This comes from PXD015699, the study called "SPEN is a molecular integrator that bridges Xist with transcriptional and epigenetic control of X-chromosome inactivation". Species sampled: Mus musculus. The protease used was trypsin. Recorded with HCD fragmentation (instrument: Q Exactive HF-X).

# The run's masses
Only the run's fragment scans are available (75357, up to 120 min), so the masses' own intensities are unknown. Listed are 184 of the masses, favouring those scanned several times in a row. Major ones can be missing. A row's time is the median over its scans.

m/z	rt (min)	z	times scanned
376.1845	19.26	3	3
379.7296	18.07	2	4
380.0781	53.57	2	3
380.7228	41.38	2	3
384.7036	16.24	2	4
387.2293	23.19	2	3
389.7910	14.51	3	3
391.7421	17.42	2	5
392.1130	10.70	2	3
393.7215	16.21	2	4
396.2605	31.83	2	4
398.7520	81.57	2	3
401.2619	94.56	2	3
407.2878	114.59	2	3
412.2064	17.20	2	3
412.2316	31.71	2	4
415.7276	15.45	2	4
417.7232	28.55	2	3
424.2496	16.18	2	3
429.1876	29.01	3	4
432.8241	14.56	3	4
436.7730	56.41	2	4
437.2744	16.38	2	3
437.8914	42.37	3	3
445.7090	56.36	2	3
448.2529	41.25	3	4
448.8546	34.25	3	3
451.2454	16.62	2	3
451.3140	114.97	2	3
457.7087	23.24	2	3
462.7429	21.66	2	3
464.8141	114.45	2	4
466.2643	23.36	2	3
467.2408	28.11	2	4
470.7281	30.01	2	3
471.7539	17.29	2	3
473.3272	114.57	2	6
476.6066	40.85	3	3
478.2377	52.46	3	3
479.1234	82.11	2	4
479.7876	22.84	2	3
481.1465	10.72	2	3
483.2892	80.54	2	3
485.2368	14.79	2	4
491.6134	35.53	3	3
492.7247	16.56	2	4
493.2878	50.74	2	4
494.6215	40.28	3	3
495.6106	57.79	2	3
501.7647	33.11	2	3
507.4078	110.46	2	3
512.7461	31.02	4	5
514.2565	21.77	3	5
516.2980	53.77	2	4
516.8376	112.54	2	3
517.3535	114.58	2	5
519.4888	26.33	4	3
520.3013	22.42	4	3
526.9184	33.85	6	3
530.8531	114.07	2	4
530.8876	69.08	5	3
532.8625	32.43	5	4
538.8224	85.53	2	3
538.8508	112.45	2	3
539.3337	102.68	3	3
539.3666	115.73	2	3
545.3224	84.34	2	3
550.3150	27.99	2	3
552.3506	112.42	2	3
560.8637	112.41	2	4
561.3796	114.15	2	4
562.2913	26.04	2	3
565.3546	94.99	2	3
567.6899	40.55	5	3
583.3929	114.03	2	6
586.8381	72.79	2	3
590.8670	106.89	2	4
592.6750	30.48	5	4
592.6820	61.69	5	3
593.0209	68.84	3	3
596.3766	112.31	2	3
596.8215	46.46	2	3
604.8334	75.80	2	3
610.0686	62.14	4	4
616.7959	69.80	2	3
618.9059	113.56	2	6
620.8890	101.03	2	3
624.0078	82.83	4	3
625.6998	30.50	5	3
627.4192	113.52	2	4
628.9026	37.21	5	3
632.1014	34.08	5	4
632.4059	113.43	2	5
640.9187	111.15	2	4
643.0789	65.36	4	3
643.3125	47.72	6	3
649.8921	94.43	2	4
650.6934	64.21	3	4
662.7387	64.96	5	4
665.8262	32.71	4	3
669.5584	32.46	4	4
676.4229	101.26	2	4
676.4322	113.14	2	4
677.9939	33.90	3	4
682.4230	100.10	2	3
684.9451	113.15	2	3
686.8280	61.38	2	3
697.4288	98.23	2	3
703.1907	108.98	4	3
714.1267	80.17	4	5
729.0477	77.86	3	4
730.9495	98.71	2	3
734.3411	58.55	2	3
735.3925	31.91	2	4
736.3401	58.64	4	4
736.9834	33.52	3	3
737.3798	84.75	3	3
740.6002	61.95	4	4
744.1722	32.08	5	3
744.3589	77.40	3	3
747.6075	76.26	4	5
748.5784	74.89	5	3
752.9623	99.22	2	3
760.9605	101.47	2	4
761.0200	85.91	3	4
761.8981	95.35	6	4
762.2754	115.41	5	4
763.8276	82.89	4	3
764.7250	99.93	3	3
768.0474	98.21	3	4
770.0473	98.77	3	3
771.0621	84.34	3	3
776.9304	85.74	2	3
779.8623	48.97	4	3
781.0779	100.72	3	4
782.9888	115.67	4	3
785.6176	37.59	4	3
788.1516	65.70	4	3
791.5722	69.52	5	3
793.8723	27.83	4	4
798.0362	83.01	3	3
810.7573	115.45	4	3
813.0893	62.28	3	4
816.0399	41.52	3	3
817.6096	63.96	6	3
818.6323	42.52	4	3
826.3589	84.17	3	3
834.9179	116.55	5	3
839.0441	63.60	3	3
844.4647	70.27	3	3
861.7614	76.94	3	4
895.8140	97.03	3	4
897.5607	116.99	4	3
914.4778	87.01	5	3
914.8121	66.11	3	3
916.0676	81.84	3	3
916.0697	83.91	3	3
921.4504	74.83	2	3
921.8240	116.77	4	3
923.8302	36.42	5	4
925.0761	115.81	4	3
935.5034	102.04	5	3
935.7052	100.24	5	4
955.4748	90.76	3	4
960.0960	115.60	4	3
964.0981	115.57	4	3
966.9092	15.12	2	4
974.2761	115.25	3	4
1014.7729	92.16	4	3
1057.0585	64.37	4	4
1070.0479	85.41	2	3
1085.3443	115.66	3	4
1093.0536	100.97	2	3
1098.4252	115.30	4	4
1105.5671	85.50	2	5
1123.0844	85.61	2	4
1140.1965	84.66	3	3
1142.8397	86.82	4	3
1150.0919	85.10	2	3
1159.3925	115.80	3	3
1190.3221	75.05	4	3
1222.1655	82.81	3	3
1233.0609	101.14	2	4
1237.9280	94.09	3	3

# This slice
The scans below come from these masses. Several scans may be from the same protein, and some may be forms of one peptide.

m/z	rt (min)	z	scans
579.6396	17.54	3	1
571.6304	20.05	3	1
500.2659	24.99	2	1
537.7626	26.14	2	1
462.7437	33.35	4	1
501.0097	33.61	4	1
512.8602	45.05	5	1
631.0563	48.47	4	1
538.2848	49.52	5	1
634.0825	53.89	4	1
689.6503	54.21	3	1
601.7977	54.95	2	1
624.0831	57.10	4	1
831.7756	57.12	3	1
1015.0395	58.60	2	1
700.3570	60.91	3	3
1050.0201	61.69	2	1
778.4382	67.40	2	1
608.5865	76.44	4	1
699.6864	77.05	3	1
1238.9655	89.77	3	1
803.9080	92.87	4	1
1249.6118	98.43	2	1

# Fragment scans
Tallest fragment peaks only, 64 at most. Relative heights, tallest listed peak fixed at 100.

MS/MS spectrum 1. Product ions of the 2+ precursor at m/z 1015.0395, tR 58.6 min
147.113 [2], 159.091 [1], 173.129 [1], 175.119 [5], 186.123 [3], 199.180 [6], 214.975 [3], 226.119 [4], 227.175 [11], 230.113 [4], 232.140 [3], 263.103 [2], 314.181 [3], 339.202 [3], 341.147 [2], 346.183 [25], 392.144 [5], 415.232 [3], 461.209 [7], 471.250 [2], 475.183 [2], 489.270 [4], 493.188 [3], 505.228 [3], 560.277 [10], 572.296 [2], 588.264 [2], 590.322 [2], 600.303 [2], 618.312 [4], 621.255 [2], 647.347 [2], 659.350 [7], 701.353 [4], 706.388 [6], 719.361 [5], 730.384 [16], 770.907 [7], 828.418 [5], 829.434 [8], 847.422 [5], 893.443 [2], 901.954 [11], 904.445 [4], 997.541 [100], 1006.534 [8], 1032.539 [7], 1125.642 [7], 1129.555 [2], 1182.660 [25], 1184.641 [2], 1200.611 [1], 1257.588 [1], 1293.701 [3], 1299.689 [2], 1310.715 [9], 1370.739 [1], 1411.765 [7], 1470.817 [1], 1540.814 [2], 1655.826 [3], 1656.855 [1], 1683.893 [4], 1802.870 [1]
What each peak is: {"y1": 175.119, "internal GK": 186.123, "a2": 199.180, "b2": 227.175, "internal TQ": 230.113, "y2": 232.140, "internal FD": 263.103, "internal QGK": 314.181, "internal PAVA": 339.202, "y3": 346.183, "internal FDE": 392.144, "internal TQGK": 415.232, "y4": 461.209, "b4": 489.270, "internal LFDE": 505.228, "y5": 560.277, "a5": 590.322, "b5-H2O": 600.303, "b5": 618.312, "y13-NH3++": 647.347, "y6": 659.350, "b6-H2O": 701.353, "y14++": 706.388, "b6": 719.361, "y7": 730.384, "y15++": 770.907, "y16++": 828.418, "b7": 847.422, "y17-NH3++": 893.443, "y17++": 901.954, "b8": 904.445, "y10": 997.541, "precursor-NH3++": 1006.534, "b9": 1032.539, "y11": 1125.642, "y12": 1182.660, "y13-NH3": 1293.701, "b12": 1299.689, "y13": 1310.715, "b13": 1370.739, "y14": 1411.765, "y15": 1540.814, "y16": 1655.826, "b16": 1683.893}
Likeliest peptide: LLFDETQGKPAVAVVDNGR (secure)

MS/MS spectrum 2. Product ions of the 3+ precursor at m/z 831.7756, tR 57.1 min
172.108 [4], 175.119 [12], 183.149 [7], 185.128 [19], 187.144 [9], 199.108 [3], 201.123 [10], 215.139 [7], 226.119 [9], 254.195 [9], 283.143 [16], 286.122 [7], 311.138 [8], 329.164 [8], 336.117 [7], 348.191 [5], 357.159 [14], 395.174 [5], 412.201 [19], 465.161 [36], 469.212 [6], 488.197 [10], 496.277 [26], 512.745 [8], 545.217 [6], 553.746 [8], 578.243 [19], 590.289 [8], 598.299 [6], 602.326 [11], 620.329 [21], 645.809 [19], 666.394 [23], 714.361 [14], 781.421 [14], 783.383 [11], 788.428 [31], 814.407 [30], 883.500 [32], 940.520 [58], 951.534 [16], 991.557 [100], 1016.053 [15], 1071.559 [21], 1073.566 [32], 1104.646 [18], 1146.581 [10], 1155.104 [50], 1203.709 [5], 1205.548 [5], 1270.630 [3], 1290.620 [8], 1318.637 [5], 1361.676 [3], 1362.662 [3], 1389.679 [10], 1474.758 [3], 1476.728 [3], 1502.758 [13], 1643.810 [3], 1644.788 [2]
What each peak is: {"b2": 185.128, "internal SI": 201.123, "b3": 348.191, "y8++": 496.277, "b11++": 645.809, "y5": 666.394, "y6": 781.421, "y16++": 951.534, "y8": 991.557, "y17++": 1016.053, "y18++": 1073.566, "y9": 1104.646, "y19-NH3++": 1146.581, "y19++": 1155.104, "y10": 1203.709, "b11": 1290.620, "a12": 1361.676, "b12": 1389.679, "a13": 1474.758, "b13": 1502.758}
Likeliest peptide: AIYDETQGRQQVLPLDSIYRK (probable)

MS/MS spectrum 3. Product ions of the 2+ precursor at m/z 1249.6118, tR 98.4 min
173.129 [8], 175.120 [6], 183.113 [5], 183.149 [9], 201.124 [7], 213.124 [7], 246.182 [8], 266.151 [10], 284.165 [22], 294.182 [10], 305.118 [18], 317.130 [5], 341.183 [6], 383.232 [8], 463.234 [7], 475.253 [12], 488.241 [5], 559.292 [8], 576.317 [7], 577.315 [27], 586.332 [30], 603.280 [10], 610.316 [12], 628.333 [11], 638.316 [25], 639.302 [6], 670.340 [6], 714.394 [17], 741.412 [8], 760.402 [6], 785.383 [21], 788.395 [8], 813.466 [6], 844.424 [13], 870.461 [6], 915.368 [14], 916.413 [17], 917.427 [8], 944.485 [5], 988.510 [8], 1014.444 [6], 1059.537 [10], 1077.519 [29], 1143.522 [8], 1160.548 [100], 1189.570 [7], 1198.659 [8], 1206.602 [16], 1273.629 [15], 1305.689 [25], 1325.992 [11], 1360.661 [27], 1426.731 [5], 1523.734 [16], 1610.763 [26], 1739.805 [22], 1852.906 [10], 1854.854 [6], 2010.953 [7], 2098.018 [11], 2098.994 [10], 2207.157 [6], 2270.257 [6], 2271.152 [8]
What each peak is: {"a2": 173.129, "b2-H2O": 183.113, "b2": 201.124, "y2": 246.182, "b3-H2O": 284.165, "b4-H2O": 383.232, "y4": 475.253, "b7-H2O": 628.333, "y5": 638.316, "b8-H2O": 741.412, "y6": 785.383, "b9-H2O": 870.461, "y9-NH3": 1143.522, "y9": 1160.548, "y10": 1273.629, "y11": 1360.661, "y12": 1523.734, "y13": 1610.763, "y14": 1739.805, "y17": 2010.953}
Likeliest peptide: LSTVSGTLESYSLPFMFYNDVK (secure)

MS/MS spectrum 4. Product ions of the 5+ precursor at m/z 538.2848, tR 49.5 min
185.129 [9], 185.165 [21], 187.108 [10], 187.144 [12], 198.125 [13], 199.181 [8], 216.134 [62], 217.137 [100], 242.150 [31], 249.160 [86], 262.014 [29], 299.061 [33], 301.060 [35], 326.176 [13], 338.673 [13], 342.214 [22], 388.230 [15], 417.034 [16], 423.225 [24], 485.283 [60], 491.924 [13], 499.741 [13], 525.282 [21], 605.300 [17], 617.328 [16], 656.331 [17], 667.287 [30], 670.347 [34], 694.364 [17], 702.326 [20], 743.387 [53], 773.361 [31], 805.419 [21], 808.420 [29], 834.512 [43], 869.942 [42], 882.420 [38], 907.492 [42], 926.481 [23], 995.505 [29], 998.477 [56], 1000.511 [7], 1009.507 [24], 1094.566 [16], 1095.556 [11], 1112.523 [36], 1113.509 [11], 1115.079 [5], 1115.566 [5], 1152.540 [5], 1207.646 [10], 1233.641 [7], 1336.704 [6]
What each peak is: {"a2": 217.137, "y3": 423.225, "y12+++": 491.924, "y5": 667.287, "y19+++": 743.387, "y7": 882.420, "y8": 995.505, "y17-H2O++": 1000.511, "y17++": 1009.507, "y9": 1094.566, "b10": 1115.566, "y10": 1207.646, "y11": 1336.704}
Likeliest peptide: MISKPIDSKDVHELVLSKEDFEK (secure)
Probable co-eluting peptide: YIVKNPQAFMNYK/3 at m/z 539.28, with y5 702.326, y6 773.361, y8 998.477, y9 1112.523

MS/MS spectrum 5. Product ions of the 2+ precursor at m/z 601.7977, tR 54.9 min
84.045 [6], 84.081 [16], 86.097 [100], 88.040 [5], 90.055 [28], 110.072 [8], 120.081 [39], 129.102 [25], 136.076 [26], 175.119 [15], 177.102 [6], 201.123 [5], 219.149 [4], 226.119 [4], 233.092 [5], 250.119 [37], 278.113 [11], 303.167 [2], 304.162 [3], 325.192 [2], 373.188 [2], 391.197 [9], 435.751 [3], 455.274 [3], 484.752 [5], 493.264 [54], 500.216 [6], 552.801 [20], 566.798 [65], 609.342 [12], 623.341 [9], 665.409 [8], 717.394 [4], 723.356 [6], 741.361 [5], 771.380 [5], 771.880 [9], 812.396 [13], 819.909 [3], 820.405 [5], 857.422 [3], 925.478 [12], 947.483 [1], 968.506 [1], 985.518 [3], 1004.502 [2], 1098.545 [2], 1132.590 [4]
What each peak is: {"imm Q-NH3": 84.045, "imm K-NH3": 84.081, "imm L/I": 86.097, "y1-H2O": 129.102, "imm Y": 136.076, "y2-NH3": 233.092, "y2": 250.119, "b2": 278.113, "b3-H2O": 373.188, "b3": 391.197, "y4": 500.216, "y6": 741.361, "y7": 812.396, "y8": 925.478}
Likeliest peptide: NYLALQSYCK (secure)

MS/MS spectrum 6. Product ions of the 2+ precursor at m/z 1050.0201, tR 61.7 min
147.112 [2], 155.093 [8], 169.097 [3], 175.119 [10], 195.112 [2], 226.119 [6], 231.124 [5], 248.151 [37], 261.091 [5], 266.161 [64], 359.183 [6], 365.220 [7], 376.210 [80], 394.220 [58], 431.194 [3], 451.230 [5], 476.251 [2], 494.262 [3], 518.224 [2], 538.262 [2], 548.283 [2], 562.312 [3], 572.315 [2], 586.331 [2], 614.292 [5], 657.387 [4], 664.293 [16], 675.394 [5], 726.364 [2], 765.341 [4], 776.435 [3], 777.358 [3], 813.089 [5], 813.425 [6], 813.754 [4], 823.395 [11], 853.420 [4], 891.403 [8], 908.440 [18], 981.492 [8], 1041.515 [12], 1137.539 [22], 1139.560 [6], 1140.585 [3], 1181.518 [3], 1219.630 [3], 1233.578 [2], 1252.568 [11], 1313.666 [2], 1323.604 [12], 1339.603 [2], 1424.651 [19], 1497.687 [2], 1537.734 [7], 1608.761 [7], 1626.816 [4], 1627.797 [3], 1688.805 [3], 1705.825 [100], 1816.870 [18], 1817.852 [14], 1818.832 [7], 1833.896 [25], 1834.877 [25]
What each peak is: {"internal PA": 169.097, "y1": 175.119, "internal QP": 226.119, "b2-H2O": 248.151, "b2": 266.161, "b3-H2O": 376.210, "b3": 394.220, "y3": 451.230, "b5": 562.312, "y4": 614.292, "b6-H2O": 657.387, "b6": 675.394, "b7": 776.435, "y5": 777.358, "y14++": 853.420, "y6": 891.403, "y15-H2O++": 908.440, "y16++": 981.492, "precursor-NH3++": 1041.515, "y8": 1137.539, "y9": 1252.568, "y10": 1323.604, "y11": 1424.651, "y12": 1537.734, "y13": 1608.761, "y14-NH3": 1688.805, "y14": 1705.825, "y15-NH3": 1816.870, "y15": 1833.896}
Likeliest peptide: HKQPALTADFVNYYFER (secure)

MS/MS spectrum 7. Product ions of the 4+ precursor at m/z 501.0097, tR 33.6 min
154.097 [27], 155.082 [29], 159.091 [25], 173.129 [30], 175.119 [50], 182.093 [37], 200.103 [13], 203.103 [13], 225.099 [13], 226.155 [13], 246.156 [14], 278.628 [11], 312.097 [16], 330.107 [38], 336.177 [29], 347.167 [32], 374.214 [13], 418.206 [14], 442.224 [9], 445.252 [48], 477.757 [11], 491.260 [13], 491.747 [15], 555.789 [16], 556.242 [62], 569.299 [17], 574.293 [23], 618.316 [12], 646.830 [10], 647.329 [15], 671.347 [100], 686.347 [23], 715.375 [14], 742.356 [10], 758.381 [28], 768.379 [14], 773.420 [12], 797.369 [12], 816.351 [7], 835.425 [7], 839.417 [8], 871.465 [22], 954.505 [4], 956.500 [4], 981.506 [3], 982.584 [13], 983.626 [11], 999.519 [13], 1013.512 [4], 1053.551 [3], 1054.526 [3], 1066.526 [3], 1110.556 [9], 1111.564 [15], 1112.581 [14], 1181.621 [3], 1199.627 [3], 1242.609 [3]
What each peak is: {"y1": 175.119, "y2": 246.156, "y6++": 336.177, "y3": 374.214, "y4": 445.252, "y9-H2O++": 491.260, "y9-NH3++": 491.747, "y5": 574.293, "y6": 671.347, "y7": 758.381, "y14++": 835.425, "y8": 871.465, "y9-H2O": 981.506, "y9": 999.519}
Likeliest peptide: MSLQEREKQLSPEAQAR (secure)

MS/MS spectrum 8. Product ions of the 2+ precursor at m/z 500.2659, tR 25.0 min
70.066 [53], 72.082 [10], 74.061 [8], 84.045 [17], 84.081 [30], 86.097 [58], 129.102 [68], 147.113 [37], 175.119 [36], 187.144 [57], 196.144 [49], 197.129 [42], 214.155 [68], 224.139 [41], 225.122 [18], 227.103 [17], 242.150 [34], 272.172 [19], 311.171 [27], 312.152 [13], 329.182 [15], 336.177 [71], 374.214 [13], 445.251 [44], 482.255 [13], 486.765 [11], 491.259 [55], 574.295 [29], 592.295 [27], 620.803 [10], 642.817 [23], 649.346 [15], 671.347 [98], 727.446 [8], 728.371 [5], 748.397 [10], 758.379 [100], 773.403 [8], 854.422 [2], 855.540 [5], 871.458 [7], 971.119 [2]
Against scan 7, this peptide measures about 1001.49 Da lighter. Recurring here: that scan's y1, y3, y4, y5, y6, y6++, y7 and y8.
What each peak is: {"imm P": 70.066, "imm E-H2O": 84.045, "imm L/I": 86.097, "y1": 175.119, "a2": 214.155, "b2-H2O": 224.139, "b2-NH3": 225.122, "internal PE": 227.103, "b2": 242.150, "b3-H2O": 311.171, "b3-NH3": 312.152, "b3": 329.182, "y6++": 336.177, "y3": 374.214, "y4": 445.251, "precursor-H2O++": 491.259, "y5": 574.295, "y6": 671.347, "y7": 758.379, "y8": 871.458}
Likeliest peptide: QLSPEAQAR (secure)

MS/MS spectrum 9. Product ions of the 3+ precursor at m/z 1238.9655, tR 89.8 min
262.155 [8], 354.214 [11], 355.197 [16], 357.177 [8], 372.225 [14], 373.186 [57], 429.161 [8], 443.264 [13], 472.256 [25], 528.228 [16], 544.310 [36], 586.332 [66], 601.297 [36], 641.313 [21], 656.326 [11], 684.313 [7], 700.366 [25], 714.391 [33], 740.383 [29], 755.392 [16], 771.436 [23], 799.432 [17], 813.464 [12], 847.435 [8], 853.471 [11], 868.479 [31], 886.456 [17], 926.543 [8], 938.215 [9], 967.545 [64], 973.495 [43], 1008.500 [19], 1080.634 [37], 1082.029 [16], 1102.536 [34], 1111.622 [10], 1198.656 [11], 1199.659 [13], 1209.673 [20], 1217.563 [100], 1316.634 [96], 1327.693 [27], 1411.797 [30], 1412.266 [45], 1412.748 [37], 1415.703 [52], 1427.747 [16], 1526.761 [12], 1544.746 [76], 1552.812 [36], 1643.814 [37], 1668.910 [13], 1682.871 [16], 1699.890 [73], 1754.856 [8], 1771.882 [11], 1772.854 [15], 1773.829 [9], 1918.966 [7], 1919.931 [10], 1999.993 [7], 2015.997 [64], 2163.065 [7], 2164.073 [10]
What each peak is: {"y3-H2O": 354.214, "y3-NH3": 355.197, "internal IEN": 357.177, "y3": 372.225, "internal PFQ": 373.186, "internal PDSE": 429.161, "y4": 443.264, "internal PFQV": 472.256, "internal PDSEV": 528.228, "y5": 544.310, "internal PFQVE": 601.297, "internal PDSEVL": 641.313, "b6": 656.326, "internal PFQVEV": 700.366, "b7": 755.392, "y7": 771.436, "b8": 868.479, "y8": 886.456, "b9": 967.545, "y9": 973.495, "y18++": 1008.500, "b10": 1080.634, "y19++": 1082.029, "y10": 1102.536, "b11": 1209.673, "y11": 1217.563, "y12": 1316.634, "y13": 1415.703, "y14": 1544.746, "b15": 1552.812, "y15": 1643.814, "b16-NH3": 1682.871, "b16": 1699.890, "y16-NH3": 1754.856, "y16": 1771.882, "y18": 2015.997, "y19": 2163.065, "y19 13C": 2164.073}
Likeliest peptide: VKPDSEVLVIENGTAFPFQVEVVDESDNITAQPK (secure)

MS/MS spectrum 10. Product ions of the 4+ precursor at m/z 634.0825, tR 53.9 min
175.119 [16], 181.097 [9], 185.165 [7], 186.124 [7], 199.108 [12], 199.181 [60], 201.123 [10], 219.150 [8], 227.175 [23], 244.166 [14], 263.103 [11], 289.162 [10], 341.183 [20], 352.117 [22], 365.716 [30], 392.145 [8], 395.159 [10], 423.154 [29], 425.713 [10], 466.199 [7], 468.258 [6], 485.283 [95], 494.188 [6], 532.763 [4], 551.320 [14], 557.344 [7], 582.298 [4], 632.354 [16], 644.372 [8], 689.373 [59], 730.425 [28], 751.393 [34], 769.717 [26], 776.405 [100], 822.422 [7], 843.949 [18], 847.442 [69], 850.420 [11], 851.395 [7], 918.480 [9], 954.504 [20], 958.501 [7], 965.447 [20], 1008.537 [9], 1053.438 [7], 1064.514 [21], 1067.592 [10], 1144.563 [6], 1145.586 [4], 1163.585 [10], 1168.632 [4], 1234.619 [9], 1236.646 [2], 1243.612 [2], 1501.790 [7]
Against scan 1, this peptide measures about 504.24 Da heavier. Recurring here: scan 1's b2. Shifted by that mass: that scan's y3 to 850.420 (y8 here), y4 to 965.447 (y9 here), y5 to 1064.514 (y10 here), y6 to 1163.585 (y11 here), y7 to 1234.619 (y12 here).
What each peak is: {"a2": 199.181, "b2": 227.175, "internal FDE": 392.145, "y8++": 425.713, "y10++": 532.763, "y11++": 582.298, "y15++": 751.393, "y22+++": 769.717, "y17++": 843.949, "y8": 850.420, "y19++": 958.501, "y9": 965.447, "y10": 1064.514, "y11": 1163.585, "y12": 1234.619, "y15": 1501.790}
Likeliest peptide: LLFDETQGKPAVAVVDNGRGMTSK (probable)

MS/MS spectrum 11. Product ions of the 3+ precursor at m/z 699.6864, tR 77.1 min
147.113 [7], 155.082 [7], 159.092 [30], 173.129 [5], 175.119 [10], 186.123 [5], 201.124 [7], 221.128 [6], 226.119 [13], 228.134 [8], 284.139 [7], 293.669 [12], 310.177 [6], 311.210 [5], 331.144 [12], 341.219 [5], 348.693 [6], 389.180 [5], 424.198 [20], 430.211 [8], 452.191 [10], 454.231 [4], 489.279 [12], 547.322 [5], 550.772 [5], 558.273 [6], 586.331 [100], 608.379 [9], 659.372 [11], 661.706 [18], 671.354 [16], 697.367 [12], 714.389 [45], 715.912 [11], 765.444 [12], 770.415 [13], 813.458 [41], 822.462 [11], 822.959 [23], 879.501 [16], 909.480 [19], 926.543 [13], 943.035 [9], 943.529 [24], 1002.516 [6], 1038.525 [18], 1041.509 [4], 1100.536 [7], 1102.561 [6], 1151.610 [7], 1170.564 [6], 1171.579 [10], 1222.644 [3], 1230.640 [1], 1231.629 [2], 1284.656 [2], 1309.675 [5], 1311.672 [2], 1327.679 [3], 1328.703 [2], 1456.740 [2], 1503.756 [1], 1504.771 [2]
What each peak is: {"y1": 147.113, "imm W": 159.092, "y2": 310.177, "b4-NH3": 452.191, "y5": 608.379, "y7": 909.480, "y8": 1038.525, "b10-H2O": 1041.509, "y9": 1151.610, "b11-H2O": 1170.564, "y10": 1222.644, "y11": 1309.675, "y12": 1456.740}
Likeliest peptide: QGPWATFSAIEWDGKIYK (secure)
Probable co-eluting peptide: VGWSTMQASLDLGTDKFGFGFGGTGKK/4 at m/z 698.85, with b4 430.211, y6 547.322, y11 1102.561, y15 1503.756

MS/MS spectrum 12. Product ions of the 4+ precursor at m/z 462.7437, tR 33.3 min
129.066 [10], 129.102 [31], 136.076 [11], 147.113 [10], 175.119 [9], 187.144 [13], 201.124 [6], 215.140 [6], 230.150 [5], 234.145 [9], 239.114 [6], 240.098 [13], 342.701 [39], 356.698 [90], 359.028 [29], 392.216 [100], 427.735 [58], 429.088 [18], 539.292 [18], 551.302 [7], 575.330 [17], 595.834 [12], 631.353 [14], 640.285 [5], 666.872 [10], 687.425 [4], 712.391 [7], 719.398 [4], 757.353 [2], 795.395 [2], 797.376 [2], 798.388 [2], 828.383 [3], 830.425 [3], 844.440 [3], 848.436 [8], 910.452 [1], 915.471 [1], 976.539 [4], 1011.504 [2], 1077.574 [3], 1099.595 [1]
What each peak is: {"y1-H2O": 129.102, "y1": 147.113, "y2": 234.145, "b2-H2O": 239.114, "b2-NH3": 240.098, "y9++": 539.292, "y10++": 595.834, "y11++": 631.353, "b6-H2O": 640.285, "y12++": 666.872, "y6": 719.398, "y7-H2O": 830.425, "y7": 848.436, "y8": 976.539, "y9": 1077.574}
Likeliest peptide: QQQMAALTKEKDELSK (secure)

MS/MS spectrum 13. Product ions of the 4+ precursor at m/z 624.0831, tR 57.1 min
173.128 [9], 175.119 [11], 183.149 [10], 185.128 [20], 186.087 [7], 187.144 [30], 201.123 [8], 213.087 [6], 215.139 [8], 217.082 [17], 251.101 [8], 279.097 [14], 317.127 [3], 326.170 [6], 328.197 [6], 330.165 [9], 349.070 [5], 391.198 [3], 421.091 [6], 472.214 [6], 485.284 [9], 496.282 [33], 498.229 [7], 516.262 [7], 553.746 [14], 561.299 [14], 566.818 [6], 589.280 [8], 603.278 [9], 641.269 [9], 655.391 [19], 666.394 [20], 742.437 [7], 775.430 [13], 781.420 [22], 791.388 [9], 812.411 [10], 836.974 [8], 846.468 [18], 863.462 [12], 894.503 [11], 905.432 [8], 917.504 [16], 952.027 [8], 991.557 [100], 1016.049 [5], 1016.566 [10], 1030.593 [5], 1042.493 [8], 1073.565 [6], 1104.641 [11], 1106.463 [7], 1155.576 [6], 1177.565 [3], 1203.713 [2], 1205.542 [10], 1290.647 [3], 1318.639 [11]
The same neutral mass as scan 2, at another charge and at about the same time. Recurring here: that scan's y5, y6, y8, y8++, y9, y10, y17++ and y18++.
What each peak is: {"b2": 185.128, "internal PLD": 326.170, "y8++": 496.282, "y5": 666.394, "y6": 781.420, "y14++": 836.974, "y7": 894.503, "y8": 991.557, "y17++": 1016.049, "y18++": 1073.565, "y9": 1104.641, "y10": 1203.713}
Likeliest peptide: AIYDETQGRQQVLPLDSIYRK (secure)
Probable co-eluting peptide: SELAATLGLSER/2 at m/z 623.83, with y1 175.119, b2 217.082, b3 330.165, y5 561.299, y7 775.430, y8 846.468, y9 917.504, y10 1030.593

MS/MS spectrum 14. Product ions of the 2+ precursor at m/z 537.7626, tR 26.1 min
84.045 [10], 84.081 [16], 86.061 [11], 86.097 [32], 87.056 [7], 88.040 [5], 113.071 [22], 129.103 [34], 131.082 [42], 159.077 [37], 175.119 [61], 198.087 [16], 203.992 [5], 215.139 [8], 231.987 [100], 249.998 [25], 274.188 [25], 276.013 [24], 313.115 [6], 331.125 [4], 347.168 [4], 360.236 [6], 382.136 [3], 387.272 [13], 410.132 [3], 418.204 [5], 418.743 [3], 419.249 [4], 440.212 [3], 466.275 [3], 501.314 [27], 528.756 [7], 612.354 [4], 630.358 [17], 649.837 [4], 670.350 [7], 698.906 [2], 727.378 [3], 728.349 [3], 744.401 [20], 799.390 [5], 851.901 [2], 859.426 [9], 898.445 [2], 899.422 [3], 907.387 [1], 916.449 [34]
What each peak is: {"imm E-H2O": 84.045, "imm L/I": 86.097, "imm N": 87.056, "imm D": 88.040, "a2": 131.082, "b2": 159.077, "y1": 175.119, "b3-H2O": 198.087, "y2": 274.188, "b4-H2O": 313.115, "b4": 331.125, "y3": 387.272, "y4": 501.314, "precursor-H2O++": 528.756, "y5": 630.358, "y6-NH3": 727.378, "y6": 744.401, "y7": 859.426, "y8-H2O": 898.445, "y8-NH3": 899.422, "y8": 916.449}
Likeliest peptide: GTGDNENLVR (secure)

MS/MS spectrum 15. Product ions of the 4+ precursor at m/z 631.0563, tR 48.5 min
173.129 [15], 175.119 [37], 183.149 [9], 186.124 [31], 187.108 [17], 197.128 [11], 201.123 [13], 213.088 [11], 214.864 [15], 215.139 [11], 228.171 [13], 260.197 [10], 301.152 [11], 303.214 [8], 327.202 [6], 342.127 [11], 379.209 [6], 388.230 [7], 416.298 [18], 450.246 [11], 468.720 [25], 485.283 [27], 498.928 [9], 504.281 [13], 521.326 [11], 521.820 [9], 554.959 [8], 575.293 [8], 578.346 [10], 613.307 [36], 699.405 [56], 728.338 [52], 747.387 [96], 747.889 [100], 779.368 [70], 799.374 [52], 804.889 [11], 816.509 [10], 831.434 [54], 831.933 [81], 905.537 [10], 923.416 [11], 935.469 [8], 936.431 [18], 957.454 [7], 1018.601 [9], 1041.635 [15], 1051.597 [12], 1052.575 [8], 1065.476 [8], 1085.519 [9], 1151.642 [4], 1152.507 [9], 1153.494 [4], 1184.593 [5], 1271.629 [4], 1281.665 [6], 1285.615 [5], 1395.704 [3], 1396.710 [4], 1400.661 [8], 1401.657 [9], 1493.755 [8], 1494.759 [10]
What each peak is: {"y1": 175.119, "b2": 186.124, "b3": 301.152, "y3": 379.209, "y4": 450.246, "y8++": 468.720, "y5": 613.307, "y6": 728.338, "y21+++": 779.368, "y7": 799.374, "y8": 936.431, "y9": 1065.476, "y10": 1152.507}
Likeliest peptide: GKDSELGDRALQVSEHADYAGFR (secure)

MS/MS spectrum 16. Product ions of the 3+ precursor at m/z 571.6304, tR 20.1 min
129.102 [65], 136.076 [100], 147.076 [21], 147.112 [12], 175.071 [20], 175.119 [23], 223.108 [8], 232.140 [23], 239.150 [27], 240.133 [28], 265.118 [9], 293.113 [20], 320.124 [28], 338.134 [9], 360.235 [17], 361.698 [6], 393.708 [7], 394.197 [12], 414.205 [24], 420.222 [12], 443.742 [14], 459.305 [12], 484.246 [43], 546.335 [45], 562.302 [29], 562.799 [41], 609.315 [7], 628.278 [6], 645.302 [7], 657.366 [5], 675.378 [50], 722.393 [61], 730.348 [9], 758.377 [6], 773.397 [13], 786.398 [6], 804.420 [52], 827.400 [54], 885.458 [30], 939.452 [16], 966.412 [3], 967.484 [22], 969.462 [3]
What each peak is: {"y1-H2O": 129.102, "y1": 147.112, "y9++": 414.205, "b8++": 443.742, "b11-H2O++": 562.302, "b6-NH3": 628.278, "b6": 645.302, "y8": 730.348, "b7": 773.397, "y9": 827.400}
Likeliest peptide: KGEAMQKLPGTSHGGSK (probable)

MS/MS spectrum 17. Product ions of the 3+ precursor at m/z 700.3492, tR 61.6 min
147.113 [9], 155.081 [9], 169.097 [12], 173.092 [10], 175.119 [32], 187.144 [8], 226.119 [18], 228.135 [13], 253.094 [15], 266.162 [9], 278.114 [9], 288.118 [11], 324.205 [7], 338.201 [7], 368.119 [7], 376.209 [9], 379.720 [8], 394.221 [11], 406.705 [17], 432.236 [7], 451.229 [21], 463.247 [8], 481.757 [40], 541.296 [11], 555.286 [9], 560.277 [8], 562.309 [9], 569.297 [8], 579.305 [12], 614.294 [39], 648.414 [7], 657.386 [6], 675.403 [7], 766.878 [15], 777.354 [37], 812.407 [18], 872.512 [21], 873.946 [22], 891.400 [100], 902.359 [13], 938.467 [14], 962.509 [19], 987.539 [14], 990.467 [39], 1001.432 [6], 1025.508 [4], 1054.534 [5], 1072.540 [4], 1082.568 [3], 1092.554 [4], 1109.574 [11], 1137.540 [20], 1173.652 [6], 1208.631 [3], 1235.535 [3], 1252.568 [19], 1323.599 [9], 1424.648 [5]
Same neutral mass as scan 6, in a different charge state and at about the same time. The peaks in common include that scan's y3, y4, y5, y6, y8, y9, y10 and y11.
What each peak is: {"internal TA-H2O": 155.081, "internal PA": 169.097, "internal TA": 173.092, "y1": 175.119, "y3++": 226.119, "b2": 266.162, "internal NY": 278.114, "internal TAD": 288.118, "b6++": 338.201, "b3-H2O": 376.209, "b7-H2O++": 379.720, "b3": 394.221, "y3": 451.229, "b9++": 481.757, "b10++": 555.286, "b5": 562.309, "internal PALTAD": 569.297, "y4": 614.294, "b6-H2O": 657.386, "b6": 675.403, "y5": 777.354, "y6": 891.400, "b9": 962.509, "y7": 990.467, "b10-NH3": 1092.554, "b10": 1109.574, "y8": 1137.540, "b11": 1208.631, "y9-NH3": 1235.535, "y9": 1252.568, "y10": 1323.599, "y11": 1424.648}
Likeliest peptide: HKQPALTADFVNYYFER (secure)

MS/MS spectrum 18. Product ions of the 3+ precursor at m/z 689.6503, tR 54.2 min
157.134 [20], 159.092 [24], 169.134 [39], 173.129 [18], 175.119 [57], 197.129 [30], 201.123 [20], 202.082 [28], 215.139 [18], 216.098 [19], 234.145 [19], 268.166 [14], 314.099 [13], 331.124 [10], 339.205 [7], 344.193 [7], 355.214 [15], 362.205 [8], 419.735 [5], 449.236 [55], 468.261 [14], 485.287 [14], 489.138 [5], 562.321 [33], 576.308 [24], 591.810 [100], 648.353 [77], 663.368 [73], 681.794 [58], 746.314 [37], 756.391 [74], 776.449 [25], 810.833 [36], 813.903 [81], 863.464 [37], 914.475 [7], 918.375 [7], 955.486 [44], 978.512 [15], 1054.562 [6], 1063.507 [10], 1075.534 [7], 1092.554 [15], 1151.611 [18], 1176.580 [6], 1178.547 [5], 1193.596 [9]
What each peak is: {"b2": 202.082, "y2": 234.145, "internal TND": 331.124, "y3-H2O": 344.193, "y3": 362.205, "y4": 449.236, "y5": 562.321, "y6": 663.368, "y7": 776.449, "y9": 978.512, "y10-NH3": 1075.534, "y10": 1092.554, "y11-NH3": 1176.580, "y11": 1193.596}
Likeliest peptide: NSADDEELTNDSLTLSQSK (secure)

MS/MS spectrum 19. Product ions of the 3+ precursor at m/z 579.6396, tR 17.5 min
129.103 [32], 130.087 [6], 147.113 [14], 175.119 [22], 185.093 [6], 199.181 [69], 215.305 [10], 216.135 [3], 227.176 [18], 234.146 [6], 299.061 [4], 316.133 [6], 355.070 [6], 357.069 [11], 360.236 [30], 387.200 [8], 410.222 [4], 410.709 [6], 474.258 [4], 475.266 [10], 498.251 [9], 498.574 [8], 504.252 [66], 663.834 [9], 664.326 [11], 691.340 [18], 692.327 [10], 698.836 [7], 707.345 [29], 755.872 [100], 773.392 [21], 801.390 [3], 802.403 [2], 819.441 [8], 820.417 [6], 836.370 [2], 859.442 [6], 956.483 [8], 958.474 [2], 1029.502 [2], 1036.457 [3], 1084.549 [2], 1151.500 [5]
What each peak is: {"y1": 175.119, "internal PS": 185.093, "a2": 199.181, "b2": 227.176, "y3": 360.236, "y7++": 410.222, "y4": 475.266, "y13+++": 504.252, "y11++": 663.834, "y6": 691.340, "y12-NH3++": 698.836, "y12++": 707.345, "y13++": 755.872, "b14-NH3++": 773.392, "y7-NH3": 802.403, "y7": 819.441, "y8": 956.483, "y9": 1084.549}
Likeliest peptide: LLPSNQQHKTDDKGR (secure)

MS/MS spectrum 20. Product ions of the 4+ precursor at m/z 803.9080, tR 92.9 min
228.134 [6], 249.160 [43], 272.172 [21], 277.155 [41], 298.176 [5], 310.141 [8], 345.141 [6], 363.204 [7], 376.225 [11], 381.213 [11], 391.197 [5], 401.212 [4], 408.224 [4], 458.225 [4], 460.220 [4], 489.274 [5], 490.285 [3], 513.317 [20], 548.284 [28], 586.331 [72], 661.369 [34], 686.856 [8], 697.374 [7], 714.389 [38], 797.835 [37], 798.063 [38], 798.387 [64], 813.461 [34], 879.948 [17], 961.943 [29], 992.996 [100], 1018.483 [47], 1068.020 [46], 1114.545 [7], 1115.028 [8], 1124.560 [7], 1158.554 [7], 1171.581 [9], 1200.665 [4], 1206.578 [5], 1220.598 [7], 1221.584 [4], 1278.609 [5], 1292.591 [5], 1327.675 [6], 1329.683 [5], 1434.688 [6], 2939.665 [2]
What each peak is: {"y2": 272.172, "b4": 345.141, "y3": 401.212, "b5": 458.225, "y4": 548.284, "y5": 661.369, "y19++": 1114.545, "y23++": 1327.675}
Likeliest peptide: GSAEITTLVLAENSPGRDSTEYFIIFEPR (probable)

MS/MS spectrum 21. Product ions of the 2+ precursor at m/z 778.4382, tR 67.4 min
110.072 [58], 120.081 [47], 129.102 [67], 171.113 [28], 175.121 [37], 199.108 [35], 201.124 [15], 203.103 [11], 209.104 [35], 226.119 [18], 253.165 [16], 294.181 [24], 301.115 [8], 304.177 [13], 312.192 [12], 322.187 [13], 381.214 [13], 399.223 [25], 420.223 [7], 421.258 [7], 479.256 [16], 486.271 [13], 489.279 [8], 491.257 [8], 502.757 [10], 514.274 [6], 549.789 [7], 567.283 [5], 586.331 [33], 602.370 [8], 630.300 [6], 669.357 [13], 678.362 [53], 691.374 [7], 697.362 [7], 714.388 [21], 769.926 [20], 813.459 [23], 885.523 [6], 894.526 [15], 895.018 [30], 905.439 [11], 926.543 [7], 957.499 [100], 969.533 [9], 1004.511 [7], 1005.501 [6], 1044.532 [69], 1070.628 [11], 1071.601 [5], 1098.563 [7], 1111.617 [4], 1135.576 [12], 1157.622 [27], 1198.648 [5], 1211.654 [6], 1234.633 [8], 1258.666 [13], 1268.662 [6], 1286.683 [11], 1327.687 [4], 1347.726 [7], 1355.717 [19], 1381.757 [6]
What each peak is: {"y1": 175.121, "b2-NH3": 253.165, "b4": 486.271, "b9++": 514.274, "b10++": 549.789, "b13++": 691.374, "precursor-NH3++": 769.926, "y8": 885.523, "y10": 1070.628, "b10": 1098.563, "b11": 1211.654, "y12-H2O": 1268.662, "y12": 1286.683, "b13": 1381.757}
Likeliest peptide: LRSEGQGIWALLGR (probable)

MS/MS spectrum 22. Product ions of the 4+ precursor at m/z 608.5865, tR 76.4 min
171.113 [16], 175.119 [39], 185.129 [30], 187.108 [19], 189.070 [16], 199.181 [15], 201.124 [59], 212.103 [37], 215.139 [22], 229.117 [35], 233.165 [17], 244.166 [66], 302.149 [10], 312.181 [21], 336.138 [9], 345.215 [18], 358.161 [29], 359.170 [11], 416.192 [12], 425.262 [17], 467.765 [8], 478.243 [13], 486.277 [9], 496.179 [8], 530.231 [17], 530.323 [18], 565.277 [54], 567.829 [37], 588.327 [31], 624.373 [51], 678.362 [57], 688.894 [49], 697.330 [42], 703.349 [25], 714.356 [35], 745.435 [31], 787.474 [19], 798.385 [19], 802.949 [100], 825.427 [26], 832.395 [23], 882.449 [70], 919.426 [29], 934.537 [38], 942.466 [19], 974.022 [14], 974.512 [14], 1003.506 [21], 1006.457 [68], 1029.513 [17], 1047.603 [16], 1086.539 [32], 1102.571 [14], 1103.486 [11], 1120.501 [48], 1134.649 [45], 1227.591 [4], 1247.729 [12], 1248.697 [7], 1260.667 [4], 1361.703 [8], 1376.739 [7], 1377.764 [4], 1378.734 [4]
What each peak is: {"b2": 185.129, "y2": 244.166, "internal GPF": 302.149, "y8+++": 312.181, "y3": 345.215, "internal DIE": 358.161, "internal PFN": 359.170, "internal GPFN": 416.192, "y8++": 467.765, "b5": 486.277, "y5": 530.323, "y10++": 567.829, "y11++": 624.373, "y12++": 688.894, "b7-NH3": 697.330, "b7": 714.356, "y13++": 745.435, "y7": 787.474, "y14++": 802.949, "y8": 934.537, "b9": 942.466, "y10": 1134.649, "y11": 1247.729}
Likeliest peptide: AIGPFNNIDIEISLFEKGKTPK (secure)
Probable co-eluting peptide: MGFGFLSMTAR/2 at m/z 609.29, with y1 175.119, b2 189.070, b3 336.138, y4 478.243, y5 565.277, y6 678.362, y7 825.427, y8 882.449, y9 1029.513, y10 1086.539

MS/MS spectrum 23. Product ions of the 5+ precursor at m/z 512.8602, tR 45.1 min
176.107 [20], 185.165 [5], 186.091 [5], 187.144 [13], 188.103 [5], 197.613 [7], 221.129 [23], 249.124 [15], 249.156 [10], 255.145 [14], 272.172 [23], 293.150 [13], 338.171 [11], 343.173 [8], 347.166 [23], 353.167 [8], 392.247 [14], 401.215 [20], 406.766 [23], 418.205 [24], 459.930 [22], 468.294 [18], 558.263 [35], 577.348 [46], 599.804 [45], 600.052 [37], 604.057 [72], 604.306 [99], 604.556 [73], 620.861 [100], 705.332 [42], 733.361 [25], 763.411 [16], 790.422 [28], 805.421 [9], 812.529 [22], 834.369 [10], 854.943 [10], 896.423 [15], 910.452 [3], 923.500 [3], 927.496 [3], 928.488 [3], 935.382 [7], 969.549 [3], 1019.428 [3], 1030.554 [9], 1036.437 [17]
What each peak is: {"a2": 221.129, "b2": 249.124, "y2-NH3": 255.145, "y2": 272.172, "b6++": 353.167, "y12+++": 459.930, "y4": 468.294, "y10++": 577.348, "y11++": 620.861, "b6": 705.332, "y14++": 790.422, "y15++": 854.943, "y16++": 928.488}
Likeliest peptide: FTRQGDFESDHSGYVRPLPVPR (probable)

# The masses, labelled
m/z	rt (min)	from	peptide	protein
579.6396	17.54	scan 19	LLPSNQQHKTDDKGR	Smchd1
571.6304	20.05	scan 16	KGEAMQKLPGTSHGGSK	Smchd1
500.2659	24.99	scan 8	QLSPEAQAR	Phf14
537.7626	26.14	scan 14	GTGDNENLVR	Phf14
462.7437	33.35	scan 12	QQQMAALTKEKDELSK	Smchd1
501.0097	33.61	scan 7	MSLQEREKQLSPEAQAR	Phf14
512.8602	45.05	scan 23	FTRQGDFESDHSGYVRPLPVPR	Smchd1
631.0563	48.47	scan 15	GKDSELGDRALQVSEHADYAGFR	Smchd1
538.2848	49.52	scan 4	MISKPIDSKDVHELVLSKEDFEK	Smchd1
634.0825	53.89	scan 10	LLFDETQGKPAVAVVDNGRGMTSK	Smchd1
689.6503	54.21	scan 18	NSADDEELTNDSLTLSQSK	Phf14
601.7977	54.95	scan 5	NYLALQSYCK	Phf14
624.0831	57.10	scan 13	AIYDETQGRQQVLPLDSIYRK	Smchd1
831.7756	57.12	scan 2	AIYDETQGRQQVLPLDSIYRK	Smchd1
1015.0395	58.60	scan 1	LLFDETQGKPAVAVVDNGR	Smchd1
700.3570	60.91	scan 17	HKQPALTADFVNYYFER	Phf14
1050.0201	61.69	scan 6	HKQPALTADFVNYYFER	Phf14
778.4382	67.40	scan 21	LRSEGQGIWALLGR	Phf14
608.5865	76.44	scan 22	AIGPFNNIDIEISLFEKGKTPK	Smchd1
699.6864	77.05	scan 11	QGPWATFSAIEWDGKIYK	Smchd1
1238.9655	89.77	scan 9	VKPDSEVLVIENGTAFPFQVEVVDESDNITAQPK	Smchd1
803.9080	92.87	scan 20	GSAEITTLVLAENSPGRDSTEYFIIFEPR	Smchd1
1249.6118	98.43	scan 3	LSTVSGTLESYSLPFMFYNDVK	Smchd1

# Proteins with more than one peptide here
- Scans 1, 2, 3, 4, 9, 10, 11, 12, 13, 15, 16, 19, 20, 22 and 23: 14 peptides of Structural maintenance of chromosomes flexible hinge domain-containing protein 1 (Smchd1, Q6P5D8). These scans cover residues 35-57, 169-192, 205-226, 252-274, 367-388, 593-610, 726-742, 932-965, 1311-1325, 1569-1619, 1621-1636 and 1763-1783 of its 2007 residues.
- Scans 5, 6, 7, 8, 14, 17, 18 and 21: 7 peptides of PHD finger protein 14 (Phf14, Q9D4H9). These scans cover residues 272-290, 503-529, 603-619, 668-681 and 869-878 of its 941 residues.